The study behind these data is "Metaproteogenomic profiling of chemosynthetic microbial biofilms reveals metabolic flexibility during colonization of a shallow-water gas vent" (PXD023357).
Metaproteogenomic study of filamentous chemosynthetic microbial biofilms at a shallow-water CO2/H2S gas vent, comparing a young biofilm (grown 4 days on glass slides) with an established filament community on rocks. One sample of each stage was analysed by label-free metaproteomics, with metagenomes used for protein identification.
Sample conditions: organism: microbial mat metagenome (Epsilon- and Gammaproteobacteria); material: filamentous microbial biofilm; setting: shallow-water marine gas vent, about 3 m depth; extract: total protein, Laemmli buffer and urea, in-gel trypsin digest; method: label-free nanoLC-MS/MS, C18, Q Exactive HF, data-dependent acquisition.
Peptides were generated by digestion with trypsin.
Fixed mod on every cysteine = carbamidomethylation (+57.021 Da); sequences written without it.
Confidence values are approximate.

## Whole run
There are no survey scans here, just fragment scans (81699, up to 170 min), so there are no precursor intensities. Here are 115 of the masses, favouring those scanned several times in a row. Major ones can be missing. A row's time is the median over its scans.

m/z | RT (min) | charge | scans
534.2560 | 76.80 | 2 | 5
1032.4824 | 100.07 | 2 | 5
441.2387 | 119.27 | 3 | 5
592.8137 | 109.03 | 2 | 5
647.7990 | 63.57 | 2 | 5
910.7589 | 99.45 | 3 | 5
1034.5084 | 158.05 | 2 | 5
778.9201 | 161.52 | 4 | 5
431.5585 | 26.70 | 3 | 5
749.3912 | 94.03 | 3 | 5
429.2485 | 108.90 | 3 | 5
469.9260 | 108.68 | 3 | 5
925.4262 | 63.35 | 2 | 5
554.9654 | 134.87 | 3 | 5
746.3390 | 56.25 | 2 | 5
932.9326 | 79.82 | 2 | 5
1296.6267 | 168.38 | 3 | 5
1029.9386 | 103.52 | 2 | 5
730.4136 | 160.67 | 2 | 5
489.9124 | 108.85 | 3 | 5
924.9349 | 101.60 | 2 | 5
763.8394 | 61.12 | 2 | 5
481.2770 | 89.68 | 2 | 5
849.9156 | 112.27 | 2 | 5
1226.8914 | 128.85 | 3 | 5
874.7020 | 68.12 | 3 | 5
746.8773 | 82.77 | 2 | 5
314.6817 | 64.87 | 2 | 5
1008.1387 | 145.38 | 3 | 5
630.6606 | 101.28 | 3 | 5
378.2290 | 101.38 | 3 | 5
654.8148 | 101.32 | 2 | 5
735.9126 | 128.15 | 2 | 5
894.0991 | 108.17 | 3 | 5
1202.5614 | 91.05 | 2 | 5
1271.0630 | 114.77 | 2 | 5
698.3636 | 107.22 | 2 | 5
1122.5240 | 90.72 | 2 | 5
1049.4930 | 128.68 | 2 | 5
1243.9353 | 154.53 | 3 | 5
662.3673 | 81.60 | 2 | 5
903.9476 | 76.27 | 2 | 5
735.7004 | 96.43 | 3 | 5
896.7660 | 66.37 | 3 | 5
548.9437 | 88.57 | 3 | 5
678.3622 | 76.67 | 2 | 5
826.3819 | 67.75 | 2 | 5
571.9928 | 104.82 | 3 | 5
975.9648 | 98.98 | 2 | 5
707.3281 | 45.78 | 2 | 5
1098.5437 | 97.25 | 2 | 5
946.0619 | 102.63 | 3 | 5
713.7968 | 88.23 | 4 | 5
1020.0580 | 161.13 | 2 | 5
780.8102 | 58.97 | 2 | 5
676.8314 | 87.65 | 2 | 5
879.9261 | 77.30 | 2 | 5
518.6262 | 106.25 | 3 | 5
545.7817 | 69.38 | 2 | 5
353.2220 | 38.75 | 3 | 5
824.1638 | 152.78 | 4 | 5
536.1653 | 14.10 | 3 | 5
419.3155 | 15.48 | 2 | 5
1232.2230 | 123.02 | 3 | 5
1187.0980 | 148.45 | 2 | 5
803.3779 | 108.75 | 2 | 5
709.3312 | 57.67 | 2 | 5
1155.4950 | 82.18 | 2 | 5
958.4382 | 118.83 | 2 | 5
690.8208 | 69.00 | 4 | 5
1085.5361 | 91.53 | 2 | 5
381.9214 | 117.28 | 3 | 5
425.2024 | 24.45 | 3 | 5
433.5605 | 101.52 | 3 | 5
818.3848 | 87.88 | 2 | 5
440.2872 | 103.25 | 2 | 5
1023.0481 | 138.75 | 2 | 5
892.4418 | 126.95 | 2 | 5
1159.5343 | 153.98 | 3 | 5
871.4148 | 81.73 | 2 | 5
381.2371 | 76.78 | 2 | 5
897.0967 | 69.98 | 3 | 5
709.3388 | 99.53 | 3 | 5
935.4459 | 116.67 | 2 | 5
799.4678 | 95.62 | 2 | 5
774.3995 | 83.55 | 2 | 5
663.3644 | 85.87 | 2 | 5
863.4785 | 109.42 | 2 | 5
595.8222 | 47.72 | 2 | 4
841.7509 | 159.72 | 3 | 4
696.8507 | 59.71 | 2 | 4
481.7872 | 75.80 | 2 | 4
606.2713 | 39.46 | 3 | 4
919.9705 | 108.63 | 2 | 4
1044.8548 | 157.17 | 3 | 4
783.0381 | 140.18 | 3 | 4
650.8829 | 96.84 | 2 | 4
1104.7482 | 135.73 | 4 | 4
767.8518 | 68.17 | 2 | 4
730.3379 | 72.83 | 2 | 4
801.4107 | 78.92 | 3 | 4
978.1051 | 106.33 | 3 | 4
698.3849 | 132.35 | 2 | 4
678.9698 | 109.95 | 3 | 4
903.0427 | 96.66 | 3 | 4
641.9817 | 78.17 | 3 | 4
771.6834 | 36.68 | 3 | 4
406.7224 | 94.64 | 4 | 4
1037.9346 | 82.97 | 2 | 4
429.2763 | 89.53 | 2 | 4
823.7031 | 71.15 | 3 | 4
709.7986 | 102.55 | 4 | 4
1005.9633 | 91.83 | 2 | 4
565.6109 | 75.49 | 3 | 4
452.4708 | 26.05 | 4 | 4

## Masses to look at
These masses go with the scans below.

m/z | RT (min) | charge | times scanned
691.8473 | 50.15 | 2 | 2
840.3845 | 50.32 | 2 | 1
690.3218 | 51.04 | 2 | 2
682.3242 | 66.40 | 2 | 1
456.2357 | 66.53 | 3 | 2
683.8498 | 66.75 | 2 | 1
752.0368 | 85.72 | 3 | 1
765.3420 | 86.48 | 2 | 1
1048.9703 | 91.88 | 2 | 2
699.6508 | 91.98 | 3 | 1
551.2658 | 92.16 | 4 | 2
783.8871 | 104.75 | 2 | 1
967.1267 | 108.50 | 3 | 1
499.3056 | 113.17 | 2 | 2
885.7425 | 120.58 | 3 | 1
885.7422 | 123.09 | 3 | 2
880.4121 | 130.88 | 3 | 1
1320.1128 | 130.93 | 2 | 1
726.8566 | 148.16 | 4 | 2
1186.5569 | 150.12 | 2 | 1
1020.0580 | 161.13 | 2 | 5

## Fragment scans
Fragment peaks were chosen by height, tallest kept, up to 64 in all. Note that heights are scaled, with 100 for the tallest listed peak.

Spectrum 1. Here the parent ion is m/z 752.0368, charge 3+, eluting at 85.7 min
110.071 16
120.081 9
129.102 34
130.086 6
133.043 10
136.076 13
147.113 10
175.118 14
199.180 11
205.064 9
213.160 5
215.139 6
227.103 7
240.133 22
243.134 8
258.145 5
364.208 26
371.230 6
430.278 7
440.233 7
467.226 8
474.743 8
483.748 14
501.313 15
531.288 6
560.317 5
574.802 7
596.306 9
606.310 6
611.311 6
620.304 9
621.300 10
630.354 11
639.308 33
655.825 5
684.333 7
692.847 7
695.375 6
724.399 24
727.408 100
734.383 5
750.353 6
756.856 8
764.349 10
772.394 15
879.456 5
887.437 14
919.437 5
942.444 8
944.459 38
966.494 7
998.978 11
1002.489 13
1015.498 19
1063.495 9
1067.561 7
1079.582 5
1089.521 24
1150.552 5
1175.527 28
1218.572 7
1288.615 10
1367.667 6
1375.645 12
Proposed sequence: KEILEEHSLCAGCPEAAALR
ID confidence: more likely than not
Alternatives: KELLEEHSLCAGCPEAAALR (less likely)
These differ only by I and L, which have the same mass.
Annotated peaks for the leading candidate: 110.071 = immonium H | 133.043 = immonium C(cam) | 175.118 = y1 | 215.139 = EI-CO internal | 227.103 = PE internal | 240.133 = b2-H2O | 243.134 = EI internal | 258.145 = b2 | 364.208 = y7^2 | 371.230 = b3 | 430.278 = y4 | 440.233 = b7^2 | 467.226 = EHSL internal | 474.743 = b8-H2O^2 | 483.748 = b8^2 | 501.313 = y5 | 531.288 = b9-H2O^2 | 620.304 = b10^2 | 630.354 = y6 | 655.825 = b11^2 | 684.333 = b12^2 | 727.408 = y7 | 756.856 = y14^2 | 764.349 = b13^2 | 879.456 = b7 | 887.437 = y8 | 942.444 = y17^2 | 944.459 = y9 | 966.494 = b8 | 998.978 = y18^2 | 1015.498 = y10 | 1063.495 = y19^2 | 1079.582 = b9 | 1175.527 = y11 | 1288.615 = y12 | 1367.667 = b12 | 1375.645 = y13

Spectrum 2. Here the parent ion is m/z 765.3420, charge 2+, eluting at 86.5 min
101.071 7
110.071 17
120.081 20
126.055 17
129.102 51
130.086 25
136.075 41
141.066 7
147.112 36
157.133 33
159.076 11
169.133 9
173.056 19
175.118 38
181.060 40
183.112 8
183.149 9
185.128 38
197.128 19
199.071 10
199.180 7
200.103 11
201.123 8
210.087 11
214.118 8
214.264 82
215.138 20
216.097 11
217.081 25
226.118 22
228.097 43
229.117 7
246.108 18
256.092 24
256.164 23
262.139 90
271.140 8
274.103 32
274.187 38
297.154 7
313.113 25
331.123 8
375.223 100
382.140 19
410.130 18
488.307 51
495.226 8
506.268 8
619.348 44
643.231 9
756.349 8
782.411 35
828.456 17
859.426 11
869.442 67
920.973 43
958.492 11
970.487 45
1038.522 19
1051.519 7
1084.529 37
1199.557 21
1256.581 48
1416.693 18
Proposed sequence: DGTGDNTSYMIIDK
ID confidence: almost certain
Annotated peaks: 129.102 = y1-H2O | 130.086 = y1-NH3 | 136.075 = immonium Y | 141.066 = GT-H2O internal | 147.112 = y1 | 159.076 = GT internal | 173.056 = b2 | 201.123 = ID-CO internal | 216.097 = NT internal | 229.117 = ID internal | 246.108 = a3 | 256.092 = b3-H2O | 262.139 = y2 | 274.103 = b3 | 313.113 = b4-H2O | 331.123 = b4 | 375.223 = y3 | 382.140 = SYM internal | 488.307 = y4 | 495.226 = SYMI internal | 619.348 = y5 | 643.231 = b7-H2O | 782.411 = y6 | 869.442 = y7 | 970.487 = y8 | 1084.529 = y9 | 1199.557 = y10 | 1256.581 = y11

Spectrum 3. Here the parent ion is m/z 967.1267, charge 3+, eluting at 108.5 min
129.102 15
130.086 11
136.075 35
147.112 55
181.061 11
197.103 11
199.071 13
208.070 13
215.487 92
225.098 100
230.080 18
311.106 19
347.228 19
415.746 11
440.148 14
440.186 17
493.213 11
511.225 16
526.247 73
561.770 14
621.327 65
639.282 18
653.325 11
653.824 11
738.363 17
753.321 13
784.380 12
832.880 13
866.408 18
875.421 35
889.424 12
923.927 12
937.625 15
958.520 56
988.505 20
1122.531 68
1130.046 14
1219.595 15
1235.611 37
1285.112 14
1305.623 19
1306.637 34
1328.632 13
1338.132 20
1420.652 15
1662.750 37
Proposed sequence: SHSGAAQGGINAALGANDSTELHEFDTVK at M+2
ID confidence: almost certain
Annotated peaks: 129.102 = y1-H2O | 130.086 = y1-NH3 | 147.112 = y1 | 197.103 = a2 | 225.098 = b2 | 347.228 = y3 | 440.186 = b5 | 493.213 = b6-H2O | 511.225 = b6 | 526.247 = b12^2 | 561.770 = b13^2 | 639.282 = b7 | 738.363 = y6 | 753.321 = b9 | 866.408 = b10 | 875.421 = y7 | 988.505 = y8 | 1122.531 = b13 | 1130.046 = y22^2 | 1235.611 = b14 | 1285.112 = y26-NH3^2 | 1305.623 = y11 | 1306.637 = y11 M+1 | 1328.632 = y27-NH3^2 | 1420.652 = y12 | 1662.750 = y15

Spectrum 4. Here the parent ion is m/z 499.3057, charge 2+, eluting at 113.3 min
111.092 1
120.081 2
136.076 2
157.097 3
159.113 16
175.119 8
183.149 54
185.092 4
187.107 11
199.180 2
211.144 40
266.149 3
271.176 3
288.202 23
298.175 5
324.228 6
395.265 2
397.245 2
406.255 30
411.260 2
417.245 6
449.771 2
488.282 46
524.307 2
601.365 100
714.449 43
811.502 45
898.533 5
Proposed sequence: VSPLIAELR
ID confidence: almost certain
Annotated peaks: 157.097 = SP-CO internal | 159.113 = a2 | 175.119 = y1 | 183.149 = PL-CO internal | 185.092 = SP internal | 187.107 = b2 | 211.144 = PL internal | 266.149 = b3-H2O | 271.176 = y2-NH3 | 288.202 = y2 | 298.175 = SPL internal | 324.228 = PLI internal | 395.265 = PLIA internal | 397.245 = b4 | 406.255 = y7^2 | 411.260 = SPLI internal | 417.245 = y3 | 449.771 = y8^2 | 488.282 = y4 | 524.307 = PLIAE internal | 601.365 = y5 | 714.449 = y6 | 811.502 = y7 | 898.533 = y8

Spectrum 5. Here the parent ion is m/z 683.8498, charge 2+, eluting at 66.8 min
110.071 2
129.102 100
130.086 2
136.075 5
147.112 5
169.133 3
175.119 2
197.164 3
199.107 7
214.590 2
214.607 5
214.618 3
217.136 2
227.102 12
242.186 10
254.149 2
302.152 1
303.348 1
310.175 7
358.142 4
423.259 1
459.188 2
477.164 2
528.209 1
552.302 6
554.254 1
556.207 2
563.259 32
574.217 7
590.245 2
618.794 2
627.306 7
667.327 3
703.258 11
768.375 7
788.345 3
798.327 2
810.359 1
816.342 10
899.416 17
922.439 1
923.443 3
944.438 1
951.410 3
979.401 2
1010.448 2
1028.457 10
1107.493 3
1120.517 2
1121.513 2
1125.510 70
Proposed sequence: IKPEMTDEIYK
ID confidence: almost certain
Annotated peaks: 129.102 = y1-H2O | 130.086 = y1-NH3 | 136.075 = immonium Y | 147.112 = y1 | 199.107 = PE-CO internal | 227.102 = PE internal | 242.186 = b2 | 310.175 = y2 | 358.142 = PEM internal | 423.259 = y3 | 459.188 = PEMT internal | 477.164 = EMTD internal | 552.302 = y4 | 554.254 = y9-H2O^2 | 563.259 = y9^2 | 574.217 = PEMTD internal | 618.794 = y10-NH3^2 | 627.306 = y10^2 | 667.327 = y5 | 703.258 = PEMTDE internal | 768.375 = y6 | 899.416 = y7 | 944.438 = b8 | 1010.448 = y8-H2O | 1028.457 = y8 | 1107.493 = y9-H2O | 1125.510 = y9

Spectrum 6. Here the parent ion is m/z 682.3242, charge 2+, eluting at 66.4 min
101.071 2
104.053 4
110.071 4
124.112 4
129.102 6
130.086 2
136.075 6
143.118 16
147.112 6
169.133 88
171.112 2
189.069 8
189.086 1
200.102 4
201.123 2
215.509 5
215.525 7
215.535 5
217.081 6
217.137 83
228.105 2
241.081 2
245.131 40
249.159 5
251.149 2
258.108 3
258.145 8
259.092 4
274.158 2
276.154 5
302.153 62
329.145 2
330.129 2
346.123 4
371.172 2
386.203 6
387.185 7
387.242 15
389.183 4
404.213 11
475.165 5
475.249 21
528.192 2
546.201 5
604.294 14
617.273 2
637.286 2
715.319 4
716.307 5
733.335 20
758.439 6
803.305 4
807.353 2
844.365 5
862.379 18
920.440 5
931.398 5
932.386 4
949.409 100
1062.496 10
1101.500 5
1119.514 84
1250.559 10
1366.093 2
Proposed sequence: LMGISEEEAQEK
ID confidence: almost certain
Annotated peaks: 101.071 = immonium Q | 104.053 = immonium M | 129.102 = y1-H2O | 130.086 = y1-NH3 | 143.118 = GI-CO internal | 147.112 = y1 | 171.112 = GI internal | 189.069 = MG internal | 189.086 = SE-CO internal | 200.102 = AQ internal | 201.123 = IS internal | 217.081 = SE internal | 217.137 = a2 | 241.081 = EE-H2O internal | 245.131 = b2 | 258.108 = QE internal | 258.145 = y2-H2O | 259.092 = EE internal | 274.158 = a3 | 276.154 = y2 | 302.153 = b3 | 329.145 = EAQ internal | 330.129 = EEA internal | 346.123 = SEE internal | 386.203 = y3-H2O | 387.185 = y3-NH3 | 389.183 = MGIS internal | 404.213 = y3 | 475.165 = SEEE internal | 475.249 = y4 | 604.294 = y5 | 617.273 = y11-NH3^2 | 715.319 = y6-H2O | 716.307 = y6-NH3 | 733.335 = y6 | 844.365 = y7-H2O | 862.379 = y7 | 931.398 = y8-H2O | 932.386 = y8-NH3 | 949.409 = y8 | 1062.496 = y9 | 1101.500 = y10-H2O | 1119.514 = y10 | 1250.559 = y11

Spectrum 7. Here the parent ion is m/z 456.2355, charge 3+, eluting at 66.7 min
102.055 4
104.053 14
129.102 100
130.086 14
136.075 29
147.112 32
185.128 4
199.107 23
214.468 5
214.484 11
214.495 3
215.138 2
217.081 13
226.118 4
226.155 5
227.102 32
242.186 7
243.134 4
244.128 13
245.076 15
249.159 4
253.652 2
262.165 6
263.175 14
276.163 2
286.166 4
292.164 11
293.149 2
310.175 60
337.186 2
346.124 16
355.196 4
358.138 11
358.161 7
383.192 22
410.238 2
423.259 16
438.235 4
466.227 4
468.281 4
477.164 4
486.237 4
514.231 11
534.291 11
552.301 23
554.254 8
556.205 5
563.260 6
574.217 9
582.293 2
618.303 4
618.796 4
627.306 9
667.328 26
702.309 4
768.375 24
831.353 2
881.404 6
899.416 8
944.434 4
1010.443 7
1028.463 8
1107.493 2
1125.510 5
The same neutral mass as scan 5, at another charge and at about the same time. Recurring here: that scan's y4, y5, y6, y7, y8, y9, y9^2 and y10^2.
Proposed sequence: IKPEMTDEIYK
ID confidence: almost certain
Annotated peaks: 102.055 = immonium E | 104.053 = immonium M | 129.102 = y1-H2O | 130.086 = y1-NH3 | 136.075 = immonium Y | 147.112 = y1 | 199.107 = PE-CO internal | 215.138 = EI-CO internal | 217.081 = TD internal | 226.155 = KP internal | 227.102 = PE internal | 242.186 = b2 | 243.134 = EI internal | 245.076 = DE internal | 292.164 = y2-H2O | 293.149 = y2-NH3 | 310.175 = y2 | 337.186 = KPE-H2O internal | 346.124 = TDE internal | 355.196 = KPE internal | 358.161 = DEI internal | 423.259 = y3 | 468.281 = b4 | 477.164 = EMTD internal | 486.237 = KPEM internal | 534.291 = y4-H2O | 552.301 = y4 | 554.254 = y9-H2O^2 | 563.260 = y9^2 | 574.217 = PEMTD internal | 582.293 = b5-NH3 | 618.303 = y10-H2O^2 | 618.796 = y10-NH3^2 | 627.306 = y10^2 | 667.328 = y5 | 768.375 = y6 | 881.404 = y7-H2O | 899.416 = y7 | 944.434 = b8 | 1010.443 = y8-H2O | 1028.463 = y8 | 1107.493 = y9-H2O | 1125.510 = y9

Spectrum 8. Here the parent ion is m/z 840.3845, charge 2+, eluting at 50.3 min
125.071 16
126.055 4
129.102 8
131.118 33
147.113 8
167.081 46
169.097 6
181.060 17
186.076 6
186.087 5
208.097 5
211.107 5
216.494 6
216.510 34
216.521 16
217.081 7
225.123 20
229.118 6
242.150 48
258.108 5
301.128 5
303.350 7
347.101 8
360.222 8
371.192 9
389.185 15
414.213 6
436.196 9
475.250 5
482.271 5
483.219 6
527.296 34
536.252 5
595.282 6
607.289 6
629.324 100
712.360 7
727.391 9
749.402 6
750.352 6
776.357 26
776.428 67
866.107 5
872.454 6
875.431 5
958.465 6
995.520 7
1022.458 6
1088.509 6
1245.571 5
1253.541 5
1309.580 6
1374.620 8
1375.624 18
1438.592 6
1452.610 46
Proposed sequence: LQEGTEM[+15.9949]VM[+15.9949]PGDNVK
ID confidence: almost certain
Annotated peaks: 129.102 = y1-H2O | 147.113 = y1 | 225.123 = b2-NH3 | 242.150 = b2 | 360.222 = y3 | 371.192 = b3 | 475.250 = y4 | 483.219 = PGDNV internal | 629.324 = y6 | 712.360 = y7-CH4SO | 776.357 = y7 | 875.431 = y8 | 958.465 = y9-CH4SO | 1022.458 = y9 | 1245.571 = y12-CH4SO | 1309.580 = y12 | 1374.620 = y13-CH4SO | 1438.592 = y13

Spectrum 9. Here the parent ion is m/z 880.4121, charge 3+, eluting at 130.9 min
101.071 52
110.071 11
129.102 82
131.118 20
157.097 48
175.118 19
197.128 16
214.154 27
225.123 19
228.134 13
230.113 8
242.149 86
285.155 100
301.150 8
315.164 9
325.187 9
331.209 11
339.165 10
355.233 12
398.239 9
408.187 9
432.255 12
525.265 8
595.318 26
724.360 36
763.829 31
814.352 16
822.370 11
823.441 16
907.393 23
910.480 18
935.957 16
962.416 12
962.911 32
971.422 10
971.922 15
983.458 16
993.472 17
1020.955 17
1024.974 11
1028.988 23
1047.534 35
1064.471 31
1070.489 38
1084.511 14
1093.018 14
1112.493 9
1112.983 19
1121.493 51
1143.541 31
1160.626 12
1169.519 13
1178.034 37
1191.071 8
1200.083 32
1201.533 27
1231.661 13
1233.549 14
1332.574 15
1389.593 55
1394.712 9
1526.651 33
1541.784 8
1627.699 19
Proposed sequence: GVQLNSVQWTHGMMSCVEYTGVR
ID confidence: almost certain
Annotated peaks: 101.071 = immonium Q | 110.071 = immonium H | 129.102 = a2 | 157.097 = b2 | 175.118 = y1 | 214.154 = QL-CO internal | 228.134 = VQ internal | 242.149 = QL internal | 285.155 = b3 | 301.150 = NSV internal | 315.164 = LNS internal | 331.209 = y3 | 398.239 = b4 | 432.255 = y4 | 595.318 = y5 | 724.360 = y6 | 763.829 = y13^2 | 814.352 = y14^2 | 907.393 = y15^2 | 962.416 = y16-H2O^2 | 962.911 = y16-NH3^2 | 971.422 = y16^2 | 971.922 = y16^2 M+1 | 983.458 = y8 | 1020.955 = y17^2 | 1064.471 = y18^2 | 1070.489 = y9 | 1112.493 = y19-H2O^2 | 1112.983 = y19-NH3^2 | 1121.493 = y19^2 | 1169.519 = y20-NH3^2 | 1178.034 = y20^2 | 1201.533 = y10 | 1233.549 = y21-NH3^2 | 1332.574 = y11 | 1389.593 = y12 | 1526.651 = y13 | 1627.699 = y14

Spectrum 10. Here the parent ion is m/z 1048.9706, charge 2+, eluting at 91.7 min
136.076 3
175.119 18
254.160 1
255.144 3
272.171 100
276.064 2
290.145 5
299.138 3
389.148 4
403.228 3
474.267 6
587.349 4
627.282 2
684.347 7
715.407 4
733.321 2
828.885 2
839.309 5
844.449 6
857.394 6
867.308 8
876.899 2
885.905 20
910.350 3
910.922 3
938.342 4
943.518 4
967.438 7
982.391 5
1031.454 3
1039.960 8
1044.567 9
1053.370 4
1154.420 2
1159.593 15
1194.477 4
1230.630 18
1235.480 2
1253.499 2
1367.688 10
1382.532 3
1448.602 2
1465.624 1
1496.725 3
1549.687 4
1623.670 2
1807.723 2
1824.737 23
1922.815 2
Proposed sequence: YYGGCEHADTVEQLAIDR
ID confidence: almost certain
Annotated peaks: 136.076 = immonium Y | 175.119 = y1 | 290.145 = y2 | 299.138 = a2 | 403.228 = y3 | 474.267 = y4 | 587.349 = y5 | 684.347 = y12^2 | 715.407 = y6 | 828.885 = y14^2 | 839.309 = a7 | 844.449 = y7 | 857.394 = y15^2 | 867.308 = b7 | 876.899 = y16-H2O^2 | 885.905 = y16^2 | 910.350 = a8 | 938.342 = b8 | 943.518 = y8 | 967.438 = y17^2 | 1039.960 = parent-H2O^2 | 1044.567 = y9 | 1053.370 = b9 | 1154.420 = b10 | 1159.593 = y10 | 1230.630 = y11 | 1235.480 = b11-H2O | 1367.688 = y12 | 1382.532 = b12 | 1496.725 = y13 | 1623.670 = b14 | 1922.815 = b17

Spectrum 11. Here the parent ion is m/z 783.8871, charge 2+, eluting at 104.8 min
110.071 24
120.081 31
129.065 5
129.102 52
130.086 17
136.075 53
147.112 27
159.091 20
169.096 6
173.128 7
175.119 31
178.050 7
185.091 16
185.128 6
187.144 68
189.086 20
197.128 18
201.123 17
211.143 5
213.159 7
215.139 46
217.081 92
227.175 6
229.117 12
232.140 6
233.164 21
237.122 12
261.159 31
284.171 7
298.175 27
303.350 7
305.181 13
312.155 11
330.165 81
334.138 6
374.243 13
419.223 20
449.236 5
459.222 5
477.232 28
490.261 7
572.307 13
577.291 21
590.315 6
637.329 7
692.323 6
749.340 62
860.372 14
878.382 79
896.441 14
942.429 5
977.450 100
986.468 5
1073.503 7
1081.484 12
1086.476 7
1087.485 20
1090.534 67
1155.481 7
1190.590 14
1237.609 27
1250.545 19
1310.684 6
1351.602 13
Proposed sequence: SEIFLVEGDSAGGSAK
ID confidence: less likely
Alternatives: SELFLVEGDSAGGSAK (less likely); SEIFIVEGDSAGGSAK (less likely); SELFIVEGDSAGGSAK (less likely)
These differ only by I and L, which have the same mass.
Annotated peaks for the leading candidate: 120.081 = immonium F | 129.065 = AG internal | 129.102 = y1-H2O | 130.086 = y1-NH3 | 147.112 = y1 | 189.086 = a2 | 201.123 = y2-NH3 | 213.159 = LV internal | 217.081 = b2 | 229.117 = VE internal | 233.164 = IF-CO internal | 261.159 = IF internal | 305.181 = y3 | 312.155 = b3-H2O | 330.165 = b3 | 374.243 = IFL internal | 419.223 = y5 | 449.236 = a4 | 459.222 = b4-H2O | 477.232 = b4 | 490.261 = y6 | 572.307 = b5-H2O | 577.291 = y7 | 590.315 = b5 | 692.323 = y8 | 749.340 = y9 | 860.372 = y10-H2O | 878.382 = y10 | 977.450 = y11 | 1073.503 = y12-NH3 | 1090.534 = y12 | 1237.609 = y13

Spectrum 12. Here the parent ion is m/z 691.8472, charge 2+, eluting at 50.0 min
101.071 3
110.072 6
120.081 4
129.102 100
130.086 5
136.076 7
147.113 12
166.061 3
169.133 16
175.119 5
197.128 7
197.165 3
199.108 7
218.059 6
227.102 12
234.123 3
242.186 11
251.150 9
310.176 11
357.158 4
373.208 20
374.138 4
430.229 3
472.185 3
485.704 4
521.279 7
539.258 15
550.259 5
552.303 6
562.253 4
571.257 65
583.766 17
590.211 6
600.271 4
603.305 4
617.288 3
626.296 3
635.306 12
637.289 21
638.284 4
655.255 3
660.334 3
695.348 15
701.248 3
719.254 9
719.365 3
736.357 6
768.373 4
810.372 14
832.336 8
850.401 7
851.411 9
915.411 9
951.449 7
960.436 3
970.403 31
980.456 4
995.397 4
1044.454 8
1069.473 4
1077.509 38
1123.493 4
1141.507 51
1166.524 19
Relative to scan 5, this peptide measures about 15.99 Da heavier. Shared peaks include scan 5's b2, y1, y2, y4 and y6. Shifted by that mass, divided by the ion's charge: that scan's b8 to 960.436, y7 to 915.411, y8 to 1044.454, y9 to 1141.507, y9^2 to 571.257.
Proposed sequence: IKPEM[+15.9949]TDEIYK
ID confidence: almost certain
Annotated peaks: 129.102 = y1-H2O | 130.086 = y1-NH3 | 136.076 = immonium Y | 147.113 = y1 | 242.186 = b2 | 310.176 = y2 | 374.138 = PEM[+15.9949] internal | 539.258 = y9-CH4SO^2 | 552.303 = y4 | 562.253 = y9-H2O^2 | 571.257 = y9^2 | 590.211 = PEM[+15.9949]TD internal | 603.305 = y10-CH4SO^2 | 626.296 = y10-H2O^2 | 635.306 = y10^2 | 719.254 = PEM[+15.9949]TDE internal | 768.373 = y6 | 851.411 = y7-CH4SO | 915.411 = y7 | 960.436 = b8 | 980.456 = y8-CH4SO | 1044.454 = y8 | 1077.509 = y9-CH4SO | 1123.493 = y9-H2O | 1141.507 = y9

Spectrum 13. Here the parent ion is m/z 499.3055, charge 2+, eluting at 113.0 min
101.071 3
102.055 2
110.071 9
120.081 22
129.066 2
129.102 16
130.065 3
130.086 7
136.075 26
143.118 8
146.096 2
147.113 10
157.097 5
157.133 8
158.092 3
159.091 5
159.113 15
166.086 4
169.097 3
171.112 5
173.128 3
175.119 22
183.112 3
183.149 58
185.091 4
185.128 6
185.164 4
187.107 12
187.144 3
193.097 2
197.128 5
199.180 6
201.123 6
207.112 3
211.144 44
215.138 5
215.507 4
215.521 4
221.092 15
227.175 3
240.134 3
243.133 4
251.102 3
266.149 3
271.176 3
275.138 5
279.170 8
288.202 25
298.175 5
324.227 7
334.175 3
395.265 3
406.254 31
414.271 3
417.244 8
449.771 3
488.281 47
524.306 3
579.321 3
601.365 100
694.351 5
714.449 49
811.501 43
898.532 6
The same precursor as scan 4 and at about the same time. The peaks in common include scan 4's y3, y4, y5, y6, y7, y7^2, y8 and y8^2.
Proposed sequence: VSPLIAELR
ID confidence: almost certain
Annotated peaks: 102.055 = immonium E | 157.097 = SP-CO internal | 157.133 = IA-CO internal | 158.092 = y1-NH3 | 159.113 = a2 | 169.097 = b2-H2O | 175.119 = y1 | 183.149 = PL-CO internal | 185.091 = SP internal | 185.128 = IA internal | 187.107 = b2 | 199.180 = LI-CO internal | 211.144 = PL internal | 215.138 = EL-CO internal | 227.175 = LI internal | 243.133 = EL internal | 266.149 = b3-H2O | 271.176 = y2-NH3 | 288.202 = y2 | 298.175 = SPL internal | 324.227 = PLI internal | 395.265 = PLIA internal | 406.254 = y7^2 | 417.244 = y3 | 449.771 = y8^2 | 488.281 = y4 | 524.306 = PLIAE internal | 601.365 = y5 | 714.449 = y6 | 811.501 = y7 | 898.532 = y8

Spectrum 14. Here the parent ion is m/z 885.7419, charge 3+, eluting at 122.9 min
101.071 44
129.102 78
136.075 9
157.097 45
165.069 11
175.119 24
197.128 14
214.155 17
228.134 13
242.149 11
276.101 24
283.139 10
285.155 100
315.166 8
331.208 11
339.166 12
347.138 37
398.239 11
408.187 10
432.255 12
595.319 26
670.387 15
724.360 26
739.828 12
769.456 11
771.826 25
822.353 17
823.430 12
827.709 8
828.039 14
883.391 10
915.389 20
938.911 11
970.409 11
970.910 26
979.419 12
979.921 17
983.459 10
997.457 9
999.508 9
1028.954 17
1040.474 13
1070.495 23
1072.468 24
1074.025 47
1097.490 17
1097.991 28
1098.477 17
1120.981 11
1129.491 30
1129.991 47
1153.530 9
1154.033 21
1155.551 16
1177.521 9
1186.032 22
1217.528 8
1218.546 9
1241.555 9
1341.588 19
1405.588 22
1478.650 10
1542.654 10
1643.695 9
Compared with scan 9, this peptide measures about 15.99 Da heavier. Shared peaks include scan 9's b4, y1, y3, y4, y5, y6, y8 and y9. Shifted by that mass, divided by the ion's charge: scan 9's y10 to 1217.528, y12 to 1405.588, y13 to 1542.654, y13^2 to 771.826, y14 to 1643.695.
Proposed sequence: GVQLNSVQWTHGMM[+15.9949]SCVEYTGVR
ID confidence: highly likely
Annotated peaks: 101.071 = immonium Q | 129.102 = a2 | 136.075 = immonium Y | 157.097 = b2 | 175.119 = y1 | 214.155 = QL-CO internal | 228.134 = VQ internal | 242.149 = QL internal | 285.155 = b3 | 315.166 = LNS internal | 331.208 = y3 | 347.138 = SCV internal | 398.239 = b4 | 432.255 = y4 | 595.319 = y5 | 724.360 = y6 | 739.828 = y13-CH4SO^2 | 771.826 = y13^2 | 822.353 = y14^2 | 823.430 = y7 | 883.391 = y15-CH4SO^2 | 915.389 = y15^2 | 970.409 = y16-H2O^2 | 970.910 = y16-NH3^2 | 979.419 = y16^2 | 979.921 = y16^2 M+1 | 983.459 = y8 | 1028.954 = y17^2 | 1040.474 = y18-CH4SO^2 | 1070.495 = y9 | 1072.468 = y18^2 | 1097.490 = y19-CH4SO^2 | 1097.991 = y19-CH4SO^2 M+1 | 1120.981 = y19-NH3^2 | 1129.491 = y19^2 | 1129.991 = y19^2 M+1 | 1153.530 = y10-CH4SO | 1154.033 = y20-CH4SO^2 | 1177.521 = y20-NH3^2 | 1186.032 = y20^2 | 1217.528 = y10 | 1241.555 = y21-NH3^2 | 1341.588 = y12-CH4SO | 1405.588 = y12 | 1478.650 = y13-CH4SO | 1542.654 = y13 | 1643.695 = y14

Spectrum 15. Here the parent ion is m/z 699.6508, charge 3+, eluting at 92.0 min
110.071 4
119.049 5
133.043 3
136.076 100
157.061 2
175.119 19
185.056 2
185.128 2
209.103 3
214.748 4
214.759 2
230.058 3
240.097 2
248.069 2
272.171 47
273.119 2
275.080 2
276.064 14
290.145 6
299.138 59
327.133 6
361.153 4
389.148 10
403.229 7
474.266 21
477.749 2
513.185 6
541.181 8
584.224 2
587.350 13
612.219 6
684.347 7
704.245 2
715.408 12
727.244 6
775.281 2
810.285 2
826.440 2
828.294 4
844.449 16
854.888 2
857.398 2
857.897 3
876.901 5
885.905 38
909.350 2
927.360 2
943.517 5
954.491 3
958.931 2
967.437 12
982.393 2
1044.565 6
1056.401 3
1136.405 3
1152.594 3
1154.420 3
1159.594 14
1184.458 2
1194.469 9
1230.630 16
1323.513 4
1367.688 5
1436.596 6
The same neutral mass as scan 10, at another charge and at about the same time. Recurring here: that scan's y9, y10, y11, y12, y12^2, y15^2, y16^2 and y17^2.
Proposed sequence: YYGGCEHADTVEQLAIDR
ID confidence: almost certain
Annotated peaks: 110.071 = immonium H | 133.043 = immonium C(cam) | 136.076 = immonium Y | 175.119 = y1 | 185.128 = LA internal | 209.103 = HA internal | 273.119 = y2-NH3 | 275.080 = GGC internal | 290.145 = y2 | 299.138 = a2 | 327.133 = b2 | 403.229 = y3 | 474.266 = y4 | 587.350 = y5 | 684.347 = y12^2 | 715.408 = y6 | 826.440 = y7-H2O | 844.449 = y7 | 857.398 = y15^2 | 857.897 = y15^2 M+1 | 876.901 = y16-H2O^2 | 885.905 = y16^2 | 943.517 = y8 | 958.931 = y17-NH3^2 | 967.437 = y17^2 | 1044.565 = y9 | 1136.405 = b10-H2O | 1154.420 = b10 | 1159.594 = y10 | 1230.630 = y11 | 1367.688 = y12

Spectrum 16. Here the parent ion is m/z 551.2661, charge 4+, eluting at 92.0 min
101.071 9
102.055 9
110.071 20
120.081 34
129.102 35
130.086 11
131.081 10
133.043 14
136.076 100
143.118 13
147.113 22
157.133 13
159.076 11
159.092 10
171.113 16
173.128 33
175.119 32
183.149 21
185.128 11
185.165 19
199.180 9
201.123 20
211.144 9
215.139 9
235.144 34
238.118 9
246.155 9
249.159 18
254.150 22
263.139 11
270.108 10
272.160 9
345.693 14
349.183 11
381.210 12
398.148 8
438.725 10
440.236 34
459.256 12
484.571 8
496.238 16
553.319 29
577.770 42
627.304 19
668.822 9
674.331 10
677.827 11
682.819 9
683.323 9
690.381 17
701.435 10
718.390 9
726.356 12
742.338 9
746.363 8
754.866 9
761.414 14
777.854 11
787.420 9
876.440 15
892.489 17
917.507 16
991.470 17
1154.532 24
Proposed sequence: ASIYVCGPTVYDDAHLGHAR
ID confidence: almost certain
Annotated peaks: 110.071 = immonium H | 131.081 = a2 | 133.043 = immonium C(cam) | 136.076 = immonium Y | 143.118 = LG-CO internal | 159.076 = b2 | 171.113 = LG internal | 173.128 = SI-CO internal | 175.119 = y1 | 201.123 = SI internal | 235.144 = YV-CO internal | 246.155 = y2 | 254.150 = b3-H2O | 263.139 = YV internal | 272.160 = b3 | 345.693 = y6^2 | 381.210 = y7^2 | 438.725 = y8^2 | 440.236 = y4 | 484.571 = y13^3 | 496.238 = y9^2 | 553.319 = y5 | 577.770 = y10^2 | 627.304 = y11^2 | 668.822 = y12-H2O^2 | 677.827 = y12^2 | 690.381 = y6 | 726.356 = y13^2 | 754.866 = y14^2 | 761.414 = y7 | 876.440 = y8 | 991.470 = y9 | 1154.532 = y10

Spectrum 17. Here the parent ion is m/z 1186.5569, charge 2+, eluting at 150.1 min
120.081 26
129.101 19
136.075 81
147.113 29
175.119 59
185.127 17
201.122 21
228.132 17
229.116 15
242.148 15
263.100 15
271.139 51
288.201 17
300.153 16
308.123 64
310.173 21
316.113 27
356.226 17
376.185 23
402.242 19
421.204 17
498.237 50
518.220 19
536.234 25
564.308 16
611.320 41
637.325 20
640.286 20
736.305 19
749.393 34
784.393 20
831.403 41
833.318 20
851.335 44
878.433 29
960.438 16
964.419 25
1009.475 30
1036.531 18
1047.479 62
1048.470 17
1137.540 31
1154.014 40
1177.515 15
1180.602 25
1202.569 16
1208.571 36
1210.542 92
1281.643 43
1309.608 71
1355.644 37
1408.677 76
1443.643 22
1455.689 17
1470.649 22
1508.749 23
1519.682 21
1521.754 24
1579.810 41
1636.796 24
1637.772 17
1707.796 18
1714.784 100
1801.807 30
Proposed sequence: SGYLDEADIVVYSEGYLGMYK
ID confidence: almost certain
Annotated peaks: 129.101 = y1-H2O | 136.075 = immonium Y | 147.113 = y1 | 201.122 = LD-CO internal | 229.116 = LD internal | 300.153 = ADI internal | 308.123 = b3 | 310.173 = y2 | 316.113 = DEA internal | 421.204 = b4 | 498.237 = y4 | 518.220 = b5-H2O | 536.234 = b5 | 611.320 = y5 | 736.305 = b7 | 831.403 = y7 | 833.318 = b8-H2O | 851.335 = b8 | 960.438 = y8 | 964.419 = b9 | 1047.479 = y9 | 1210.542 = y10 | 1309.608 = y11 | 1408.677 = y12 | 1521.754 = y13 | 1636.796 = y14 | 1707.796 = y15

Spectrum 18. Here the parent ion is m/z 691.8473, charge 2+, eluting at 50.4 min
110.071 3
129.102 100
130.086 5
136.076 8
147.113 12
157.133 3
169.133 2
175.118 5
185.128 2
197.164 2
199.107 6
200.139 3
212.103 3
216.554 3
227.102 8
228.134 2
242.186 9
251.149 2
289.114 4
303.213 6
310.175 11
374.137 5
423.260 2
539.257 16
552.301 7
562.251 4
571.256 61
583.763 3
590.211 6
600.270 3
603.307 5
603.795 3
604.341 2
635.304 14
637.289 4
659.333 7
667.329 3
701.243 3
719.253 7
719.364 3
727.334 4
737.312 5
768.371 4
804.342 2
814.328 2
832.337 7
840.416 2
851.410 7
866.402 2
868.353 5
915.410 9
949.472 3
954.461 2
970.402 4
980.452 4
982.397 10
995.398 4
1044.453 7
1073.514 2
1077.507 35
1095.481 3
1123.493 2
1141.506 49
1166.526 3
Same precursor as scan 12 and at about the same time. The peaks in common include that scan's y2, y4, y6, y7, y8, y9, y9^2 and y10^2.
Proposed sequence: IKPEM[+15.9949]TDEIYK
ID confidence: almost certain
Annotated peaks: 129.102 = y1-H2O | 130.086 = y1-NH3 | 136.076 = immonium Y | 147.113 = y1 | 242.186 = b2 | 310.175 = y2 | 374.137 = PEM[+15.9949] internal | 423.260 = y3 | 539.257 = y9-CH4SO^2 | 552.301 = y4 | 562.251 = y9-H2O^2 | 571.256 = y9^2 | 590.211 = PEM[+15.9949]TD internal | 603.307 = y10-CH4SO^2 | 635.304 = y10^2 | 667.329 = y5 | 719.253 = PEM[+15.9949]TDE internal | 768.371 = y6 | 851.410 = y7-CH4SO | 915.410 = y7 | 980.452 = y8-CH4SO | 1044.453 = y8 | 1073.514 = b9 | 1077.507 = y9-CH4SO | 1123.493 = y9-H2O | 1141.506 = y9

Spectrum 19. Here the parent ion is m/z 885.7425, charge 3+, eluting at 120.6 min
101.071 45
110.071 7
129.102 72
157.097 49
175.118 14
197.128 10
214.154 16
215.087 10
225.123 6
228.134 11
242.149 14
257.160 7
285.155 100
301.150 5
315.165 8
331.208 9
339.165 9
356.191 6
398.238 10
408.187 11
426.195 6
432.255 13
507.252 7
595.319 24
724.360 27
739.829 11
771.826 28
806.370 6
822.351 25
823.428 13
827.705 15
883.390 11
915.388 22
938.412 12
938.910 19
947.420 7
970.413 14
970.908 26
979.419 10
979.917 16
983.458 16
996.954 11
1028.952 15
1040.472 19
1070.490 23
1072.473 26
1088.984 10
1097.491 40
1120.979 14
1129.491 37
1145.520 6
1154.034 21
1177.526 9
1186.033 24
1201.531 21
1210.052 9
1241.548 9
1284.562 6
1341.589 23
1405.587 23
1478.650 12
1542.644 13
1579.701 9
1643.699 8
Same precursor as scan 14, but 2 min earlier. A modification may sit on another residue here, which would move the fragments between the two sites. The peaks in common include that scan's y14, y14^2, y15^2, y16^2, y17^2, y18^2, y19^2 and y20^2.
Proposed sequence: GVQLNSVQWTHGM[+15.9949]MSCVEYTGVR
ID confidence: highly likely
Annotated peaks: 101.071 = immonium Q | 110.071 = immonium H | 129.102 = a2 | 157.097 = b2 | 175.118 = y1 | 214.154 = QL-CO internal | 228.134 = VQ internal | 242.149 = QL internal | 257.160 = a3 | 285.155 = b3 | 301.150 = NSV internal | 315.165 = LNS internal | 331.208 = y3 | 356.191 = QLN internal | 398.238 = b4 | 432.255 = y4 | 595.319 = y5 | 724.360 = y6 | 739.829 = y13-CH4SO^2 | 771.826 = y13^2 | 822.351 = y14^2 | 823.428 = y7 | 883.390 = y15-CH4SO^2 | 915.388 = y15^2 | 947.420 = y16-CH4SO^2 | 970.413 = y16-H2O^2 | 970.908 = y16-NH3^2 | 979.419 = y16^2 | 979.917 = y16^2 M+1 | 983.458 = y8 | 996.954 = y17-CH4SO^2 | 1028.952 = y17^2 | 1040.472 = y18-CH4SO^2 | 1070.490 = y9 | 1072.473 = y18^2 | 1097.491 = y19-CH4SO^2 | 1120.979 = y19-NH3^2 | 1129.491 = y19^2 | 1154.034 = y20-CH4SO^2 | 1177.526 = y20-NH3^2 | 1186.033 = y20^2 | 1201.531 = y10 | 1241.548 = y21-NH3^2 | 1284.562 = y11-CH4SO | 1341.589 = y12-CH4SO | 1405.587 = y12 | 1478.650 = y13-CH4SO | 1542.644 = y13 | 1579.701 = y14-CH4SO | 1643.699 = y14

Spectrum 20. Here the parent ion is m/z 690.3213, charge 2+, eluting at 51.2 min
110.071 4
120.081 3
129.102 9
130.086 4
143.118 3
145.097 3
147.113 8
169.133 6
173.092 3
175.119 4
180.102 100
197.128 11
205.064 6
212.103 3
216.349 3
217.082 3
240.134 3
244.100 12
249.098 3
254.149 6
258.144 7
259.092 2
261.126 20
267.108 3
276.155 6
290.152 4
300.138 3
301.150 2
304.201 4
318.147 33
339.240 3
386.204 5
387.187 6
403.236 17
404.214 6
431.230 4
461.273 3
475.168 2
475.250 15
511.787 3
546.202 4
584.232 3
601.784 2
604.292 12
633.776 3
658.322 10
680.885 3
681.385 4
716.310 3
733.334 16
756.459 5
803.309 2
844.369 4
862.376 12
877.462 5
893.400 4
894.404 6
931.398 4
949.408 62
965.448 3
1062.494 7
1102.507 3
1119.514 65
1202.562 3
Compared with scan 6, this peptide measures about 15.99 Da heavier. Recurring here: that scan's y3, y4, y5, y6, y7, y8, y9 and y10. Moved by the same mass: that scan's b2 to 261.126, b3 to 318.147.
Proposed sequence: LM[+15.9949]GISEEEAQEK
ID confidence: almost certain
Annotated peaks: 129.102 = y1-H2O | 130.086 = y1-NH3 | 147.113 = y1 | 197.128 = b2-CH4SO | 205.064 = M[+15.9949]G internal | 217.082 = SE internal | 254.149 = b3-CH4SO | 258.144 = y2-H2O | 259.092 = EE internal | 261.126 = b2 | 276.155 = y2 | 290.152 = a3 | 300.138 = b3-H2O | 318.147 = b3 | 386.204 = y3-H2O | 387.187 = y3-NH3 | 403.236 = a4 | 404.214 = y3 | 431.230 = b4 | 475.168 = SEEE internal | 475.250 = y4 | 601.784 = y11-CH4SO^2 | 604.292 = y5 | 633.776 = y11^2 | 658.322 = parent-CH4SO^2 | 716.310 = y6-NH3 | 733.334 = y6 | 844.369 = y7-H2O | 862.376 = y7 | 931.398 = y8-H2O | 949.408 = y8 | 1062.494 = y9 | 1119.514 = y10

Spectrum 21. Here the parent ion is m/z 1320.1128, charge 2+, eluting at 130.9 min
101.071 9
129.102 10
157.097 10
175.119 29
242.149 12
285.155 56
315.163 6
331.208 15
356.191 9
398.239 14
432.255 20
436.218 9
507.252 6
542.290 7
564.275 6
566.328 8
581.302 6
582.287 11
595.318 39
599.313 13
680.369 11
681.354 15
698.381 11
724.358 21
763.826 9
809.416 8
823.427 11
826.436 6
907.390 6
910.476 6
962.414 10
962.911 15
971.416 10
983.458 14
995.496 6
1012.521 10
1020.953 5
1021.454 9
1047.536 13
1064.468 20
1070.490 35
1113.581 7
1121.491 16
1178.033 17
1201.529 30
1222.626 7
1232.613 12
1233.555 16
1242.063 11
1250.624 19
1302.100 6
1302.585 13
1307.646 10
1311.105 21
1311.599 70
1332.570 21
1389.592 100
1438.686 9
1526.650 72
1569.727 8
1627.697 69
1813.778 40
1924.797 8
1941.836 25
Same neutral mass as scan 9, in a different charge state and at about the same time. Shared peaks include scan 9's y13^2, y14, y15^2, y16^2, y17^2, y18^2, y19^2 and y20^2.
Proposed sequence: GVQLNSVQWTHGMMSCVEYTGVR
ID confidence: almost certain
Annotated peaks: 101.071 = immonium Q | 129.102 = a2 | 157.097 = b2 | 175.119 = y1 | 242.149 = QL internal | 285.155 = b3 | 315.163 = LNS internal | 331.208 = y3 | 356.191 = QLN internal | 398.239 = b4 | 432.255 = y4 | 581.302 = b6-H2O | 582.287 = b6-NH3 | 595.318 = y5 | 599.313 = b6 | 680.369 = b7-H2O | 681.354 = b7-NH3 | 698.381 = b7 | 724.358 = y6 | 763.826 = y13^2 | 809.416 = b8-NH3 | 823.427 = y7 | 826.436 = b8 | 907.390 = y15^2 | 962.414 = y16-H2O^2 | 962.911 = y16-NH3^2 | 971.416 = y16^2 | 983.458 = y8 | 995.496 = b9-NH3 | 1012.521 = b9 | 1020.953 = y17^2 | 1021.454 = y17^2 M+1 | 1064.468 = y18^2 | 1070.490 = y9 | 1121.491 = y19^2 | 1178.033 = y20^2 | 1201.529 = y10 | 1222.626 = a11 | 1232.613 = b11-H2O | 1233.555 = y21-NH3^2 | 1242.063 = y21^2 | 1250.624 = b11 | 1307.646 = b12 | 1311.105 = parent-H2O^2 | 1311.599 = parent-NH3^2 | 1332.570 = y11 | 1389.592 = y12 | 1438.686 = b13 | 1526.650 = y13 | 1569.727 = b14 | 1627.697 = y14 | 1813.778 = y15 | 1924.797 = y16-NH3 | 1941.836 = y16

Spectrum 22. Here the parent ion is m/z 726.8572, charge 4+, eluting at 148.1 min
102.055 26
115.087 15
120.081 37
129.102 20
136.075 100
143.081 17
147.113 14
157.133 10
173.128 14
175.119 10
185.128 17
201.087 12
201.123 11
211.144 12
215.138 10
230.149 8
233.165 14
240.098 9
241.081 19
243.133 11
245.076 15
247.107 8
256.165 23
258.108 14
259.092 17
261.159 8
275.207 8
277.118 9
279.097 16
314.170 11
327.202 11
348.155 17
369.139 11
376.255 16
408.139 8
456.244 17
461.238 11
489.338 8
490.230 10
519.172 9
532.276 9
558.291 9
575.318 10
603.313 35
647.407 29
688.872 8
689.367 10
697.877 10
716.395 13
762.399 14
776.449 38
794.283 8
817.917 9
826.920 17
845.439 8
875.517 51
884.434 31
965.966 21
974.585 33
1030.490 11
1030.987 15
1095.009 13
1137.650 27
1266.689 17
Proposed sequence: AALAEFIEEYDEEQEYVVEGTITKK
ID confidence: almost certain
Annotated peaks: 102.055 = immonium E | 115.087 = a2 | 120.081 = immonium F | 129.102 = y1-H2O | 136.075 = immonium Y | 143.081 = b2 | 147.113 = y1 | 157.133 = AL-CO internal | 185.128 = AL internal | 201.087 = AE internal | 215.138 = TI internal | 230.149 = TK internal | 233.165 = FI-CO internal | 240.098 = EQ-H2O internal | 241.081 = EE-H2O internal | 243.133 = IE internal | 245.076 = DE internal | 256.165 = b3 | 258.108 = EQ internal | 259.092 = EE internal | 261.159 = FI internal | 275.207 = y2 | 277.118 = EF internal | 279.097 = YD internal | 314.170 = LAE internal | 327.202 = b4 | 348.155 = AEF internal | 376.255 = y3 | 408.139 = EYD internal | 456.244 = b5 | 461.238 = LAEF internal | 489.338 = y4 | 575.318 = a6 | 603.313 = b6 | 647.407 = y6 | 688.872 = y12-H2O^2 | 689.367 = y12-NH3^2 | 697.877 = y12^2 | 716.395 = b7 | 762.399 = y13^2 | 776.449 = y7 | 817.917 = y14-H2O^2 | 826.920 = y14^2 | 845.439 = b8 | 875.517 = y8 | 884.434 = y15^2 | 965.966 = y16^2 | 974.585 = y9 | 1030.490 = y17^2 | 1030.987 = y17^2 M+1 | 1095.009 = y18^2 | 1137.650 = y10 | 1266.689 = y11

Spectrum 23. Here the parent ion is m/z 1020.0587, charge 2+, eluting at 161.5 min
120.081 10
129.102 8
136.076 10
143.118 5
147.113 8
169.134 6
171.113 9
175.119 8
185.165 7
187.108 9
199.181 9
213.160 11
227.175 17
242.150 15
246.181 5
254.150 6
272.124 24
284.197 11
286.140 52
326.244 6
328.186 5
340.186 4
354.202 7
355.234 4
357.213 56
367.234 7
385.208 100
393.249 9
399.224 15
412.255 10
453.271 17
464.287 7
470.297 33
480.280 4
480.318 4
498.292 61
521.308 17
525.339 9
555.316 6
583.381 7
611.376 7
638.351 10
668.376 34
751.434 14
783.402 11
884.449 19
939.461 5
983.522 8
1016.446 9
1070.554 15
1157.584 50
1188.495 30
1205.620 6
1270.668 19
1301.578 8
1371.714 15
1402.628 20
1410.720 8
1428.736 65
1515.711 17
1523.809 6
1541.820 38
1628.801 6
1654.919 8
Proposed sequence: not identified

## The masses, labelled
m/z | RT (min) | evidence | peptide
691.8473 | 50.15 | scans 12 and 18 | IKPEM[+15.9949]TDEIYK
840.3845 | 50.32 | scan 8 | LQEGTEM[+15.9949]VM[+15.9949]PGDNVK
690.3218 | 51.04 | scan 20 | LM[+15.9949]GISEEEAQEK
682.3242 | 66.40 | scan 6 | LMGISEEEAQEK
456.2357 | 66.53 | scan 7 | IKPEMTDEIYK
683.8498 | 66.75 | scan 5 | IKPEMTDEIYK
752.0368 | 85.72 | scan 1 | KEILEEHSLCAGCPEAAALR (I or L uncertain)
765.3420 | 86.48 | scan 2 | DGTGDNTSYMIIDK
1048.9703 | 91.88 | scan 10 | YYGGCEHADTVEQLAIDR
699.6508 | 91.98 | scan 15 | YYGGCEHADTVEQLAIDR
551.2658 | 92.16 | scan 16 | ASIYVCGPTVYDDAHLGHAR
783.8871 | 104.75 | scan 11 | SEIFLVEGDSAGGSAK (I or L uncertain)
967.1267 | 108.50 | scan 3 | SHSGAAQGGINAALGANDSTELHEFDTVK at M+2
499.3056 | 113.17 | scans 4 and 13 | VSPLIAELR
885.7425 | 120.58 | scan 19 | GVQLNSVQWTHGM[+15.9949]MSCVEYTGVR
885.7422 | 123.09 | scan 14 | GVQLNSVQWTHGMM[+15.9949]SCVEYTGVR
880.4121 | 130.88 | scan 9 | GVQLNSVQWTHGMMSCVEYTGVR
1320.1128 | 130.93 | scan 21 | GVQLNSVQWTHGMMSCVEYTGVR
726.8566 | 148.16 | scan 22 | AALAEFIEEYDEEQEYVVEGTITKK
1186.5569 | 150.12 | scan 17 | SGYLDEADIVVYSEGYLGMYK
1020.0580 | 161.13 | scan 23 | not assigned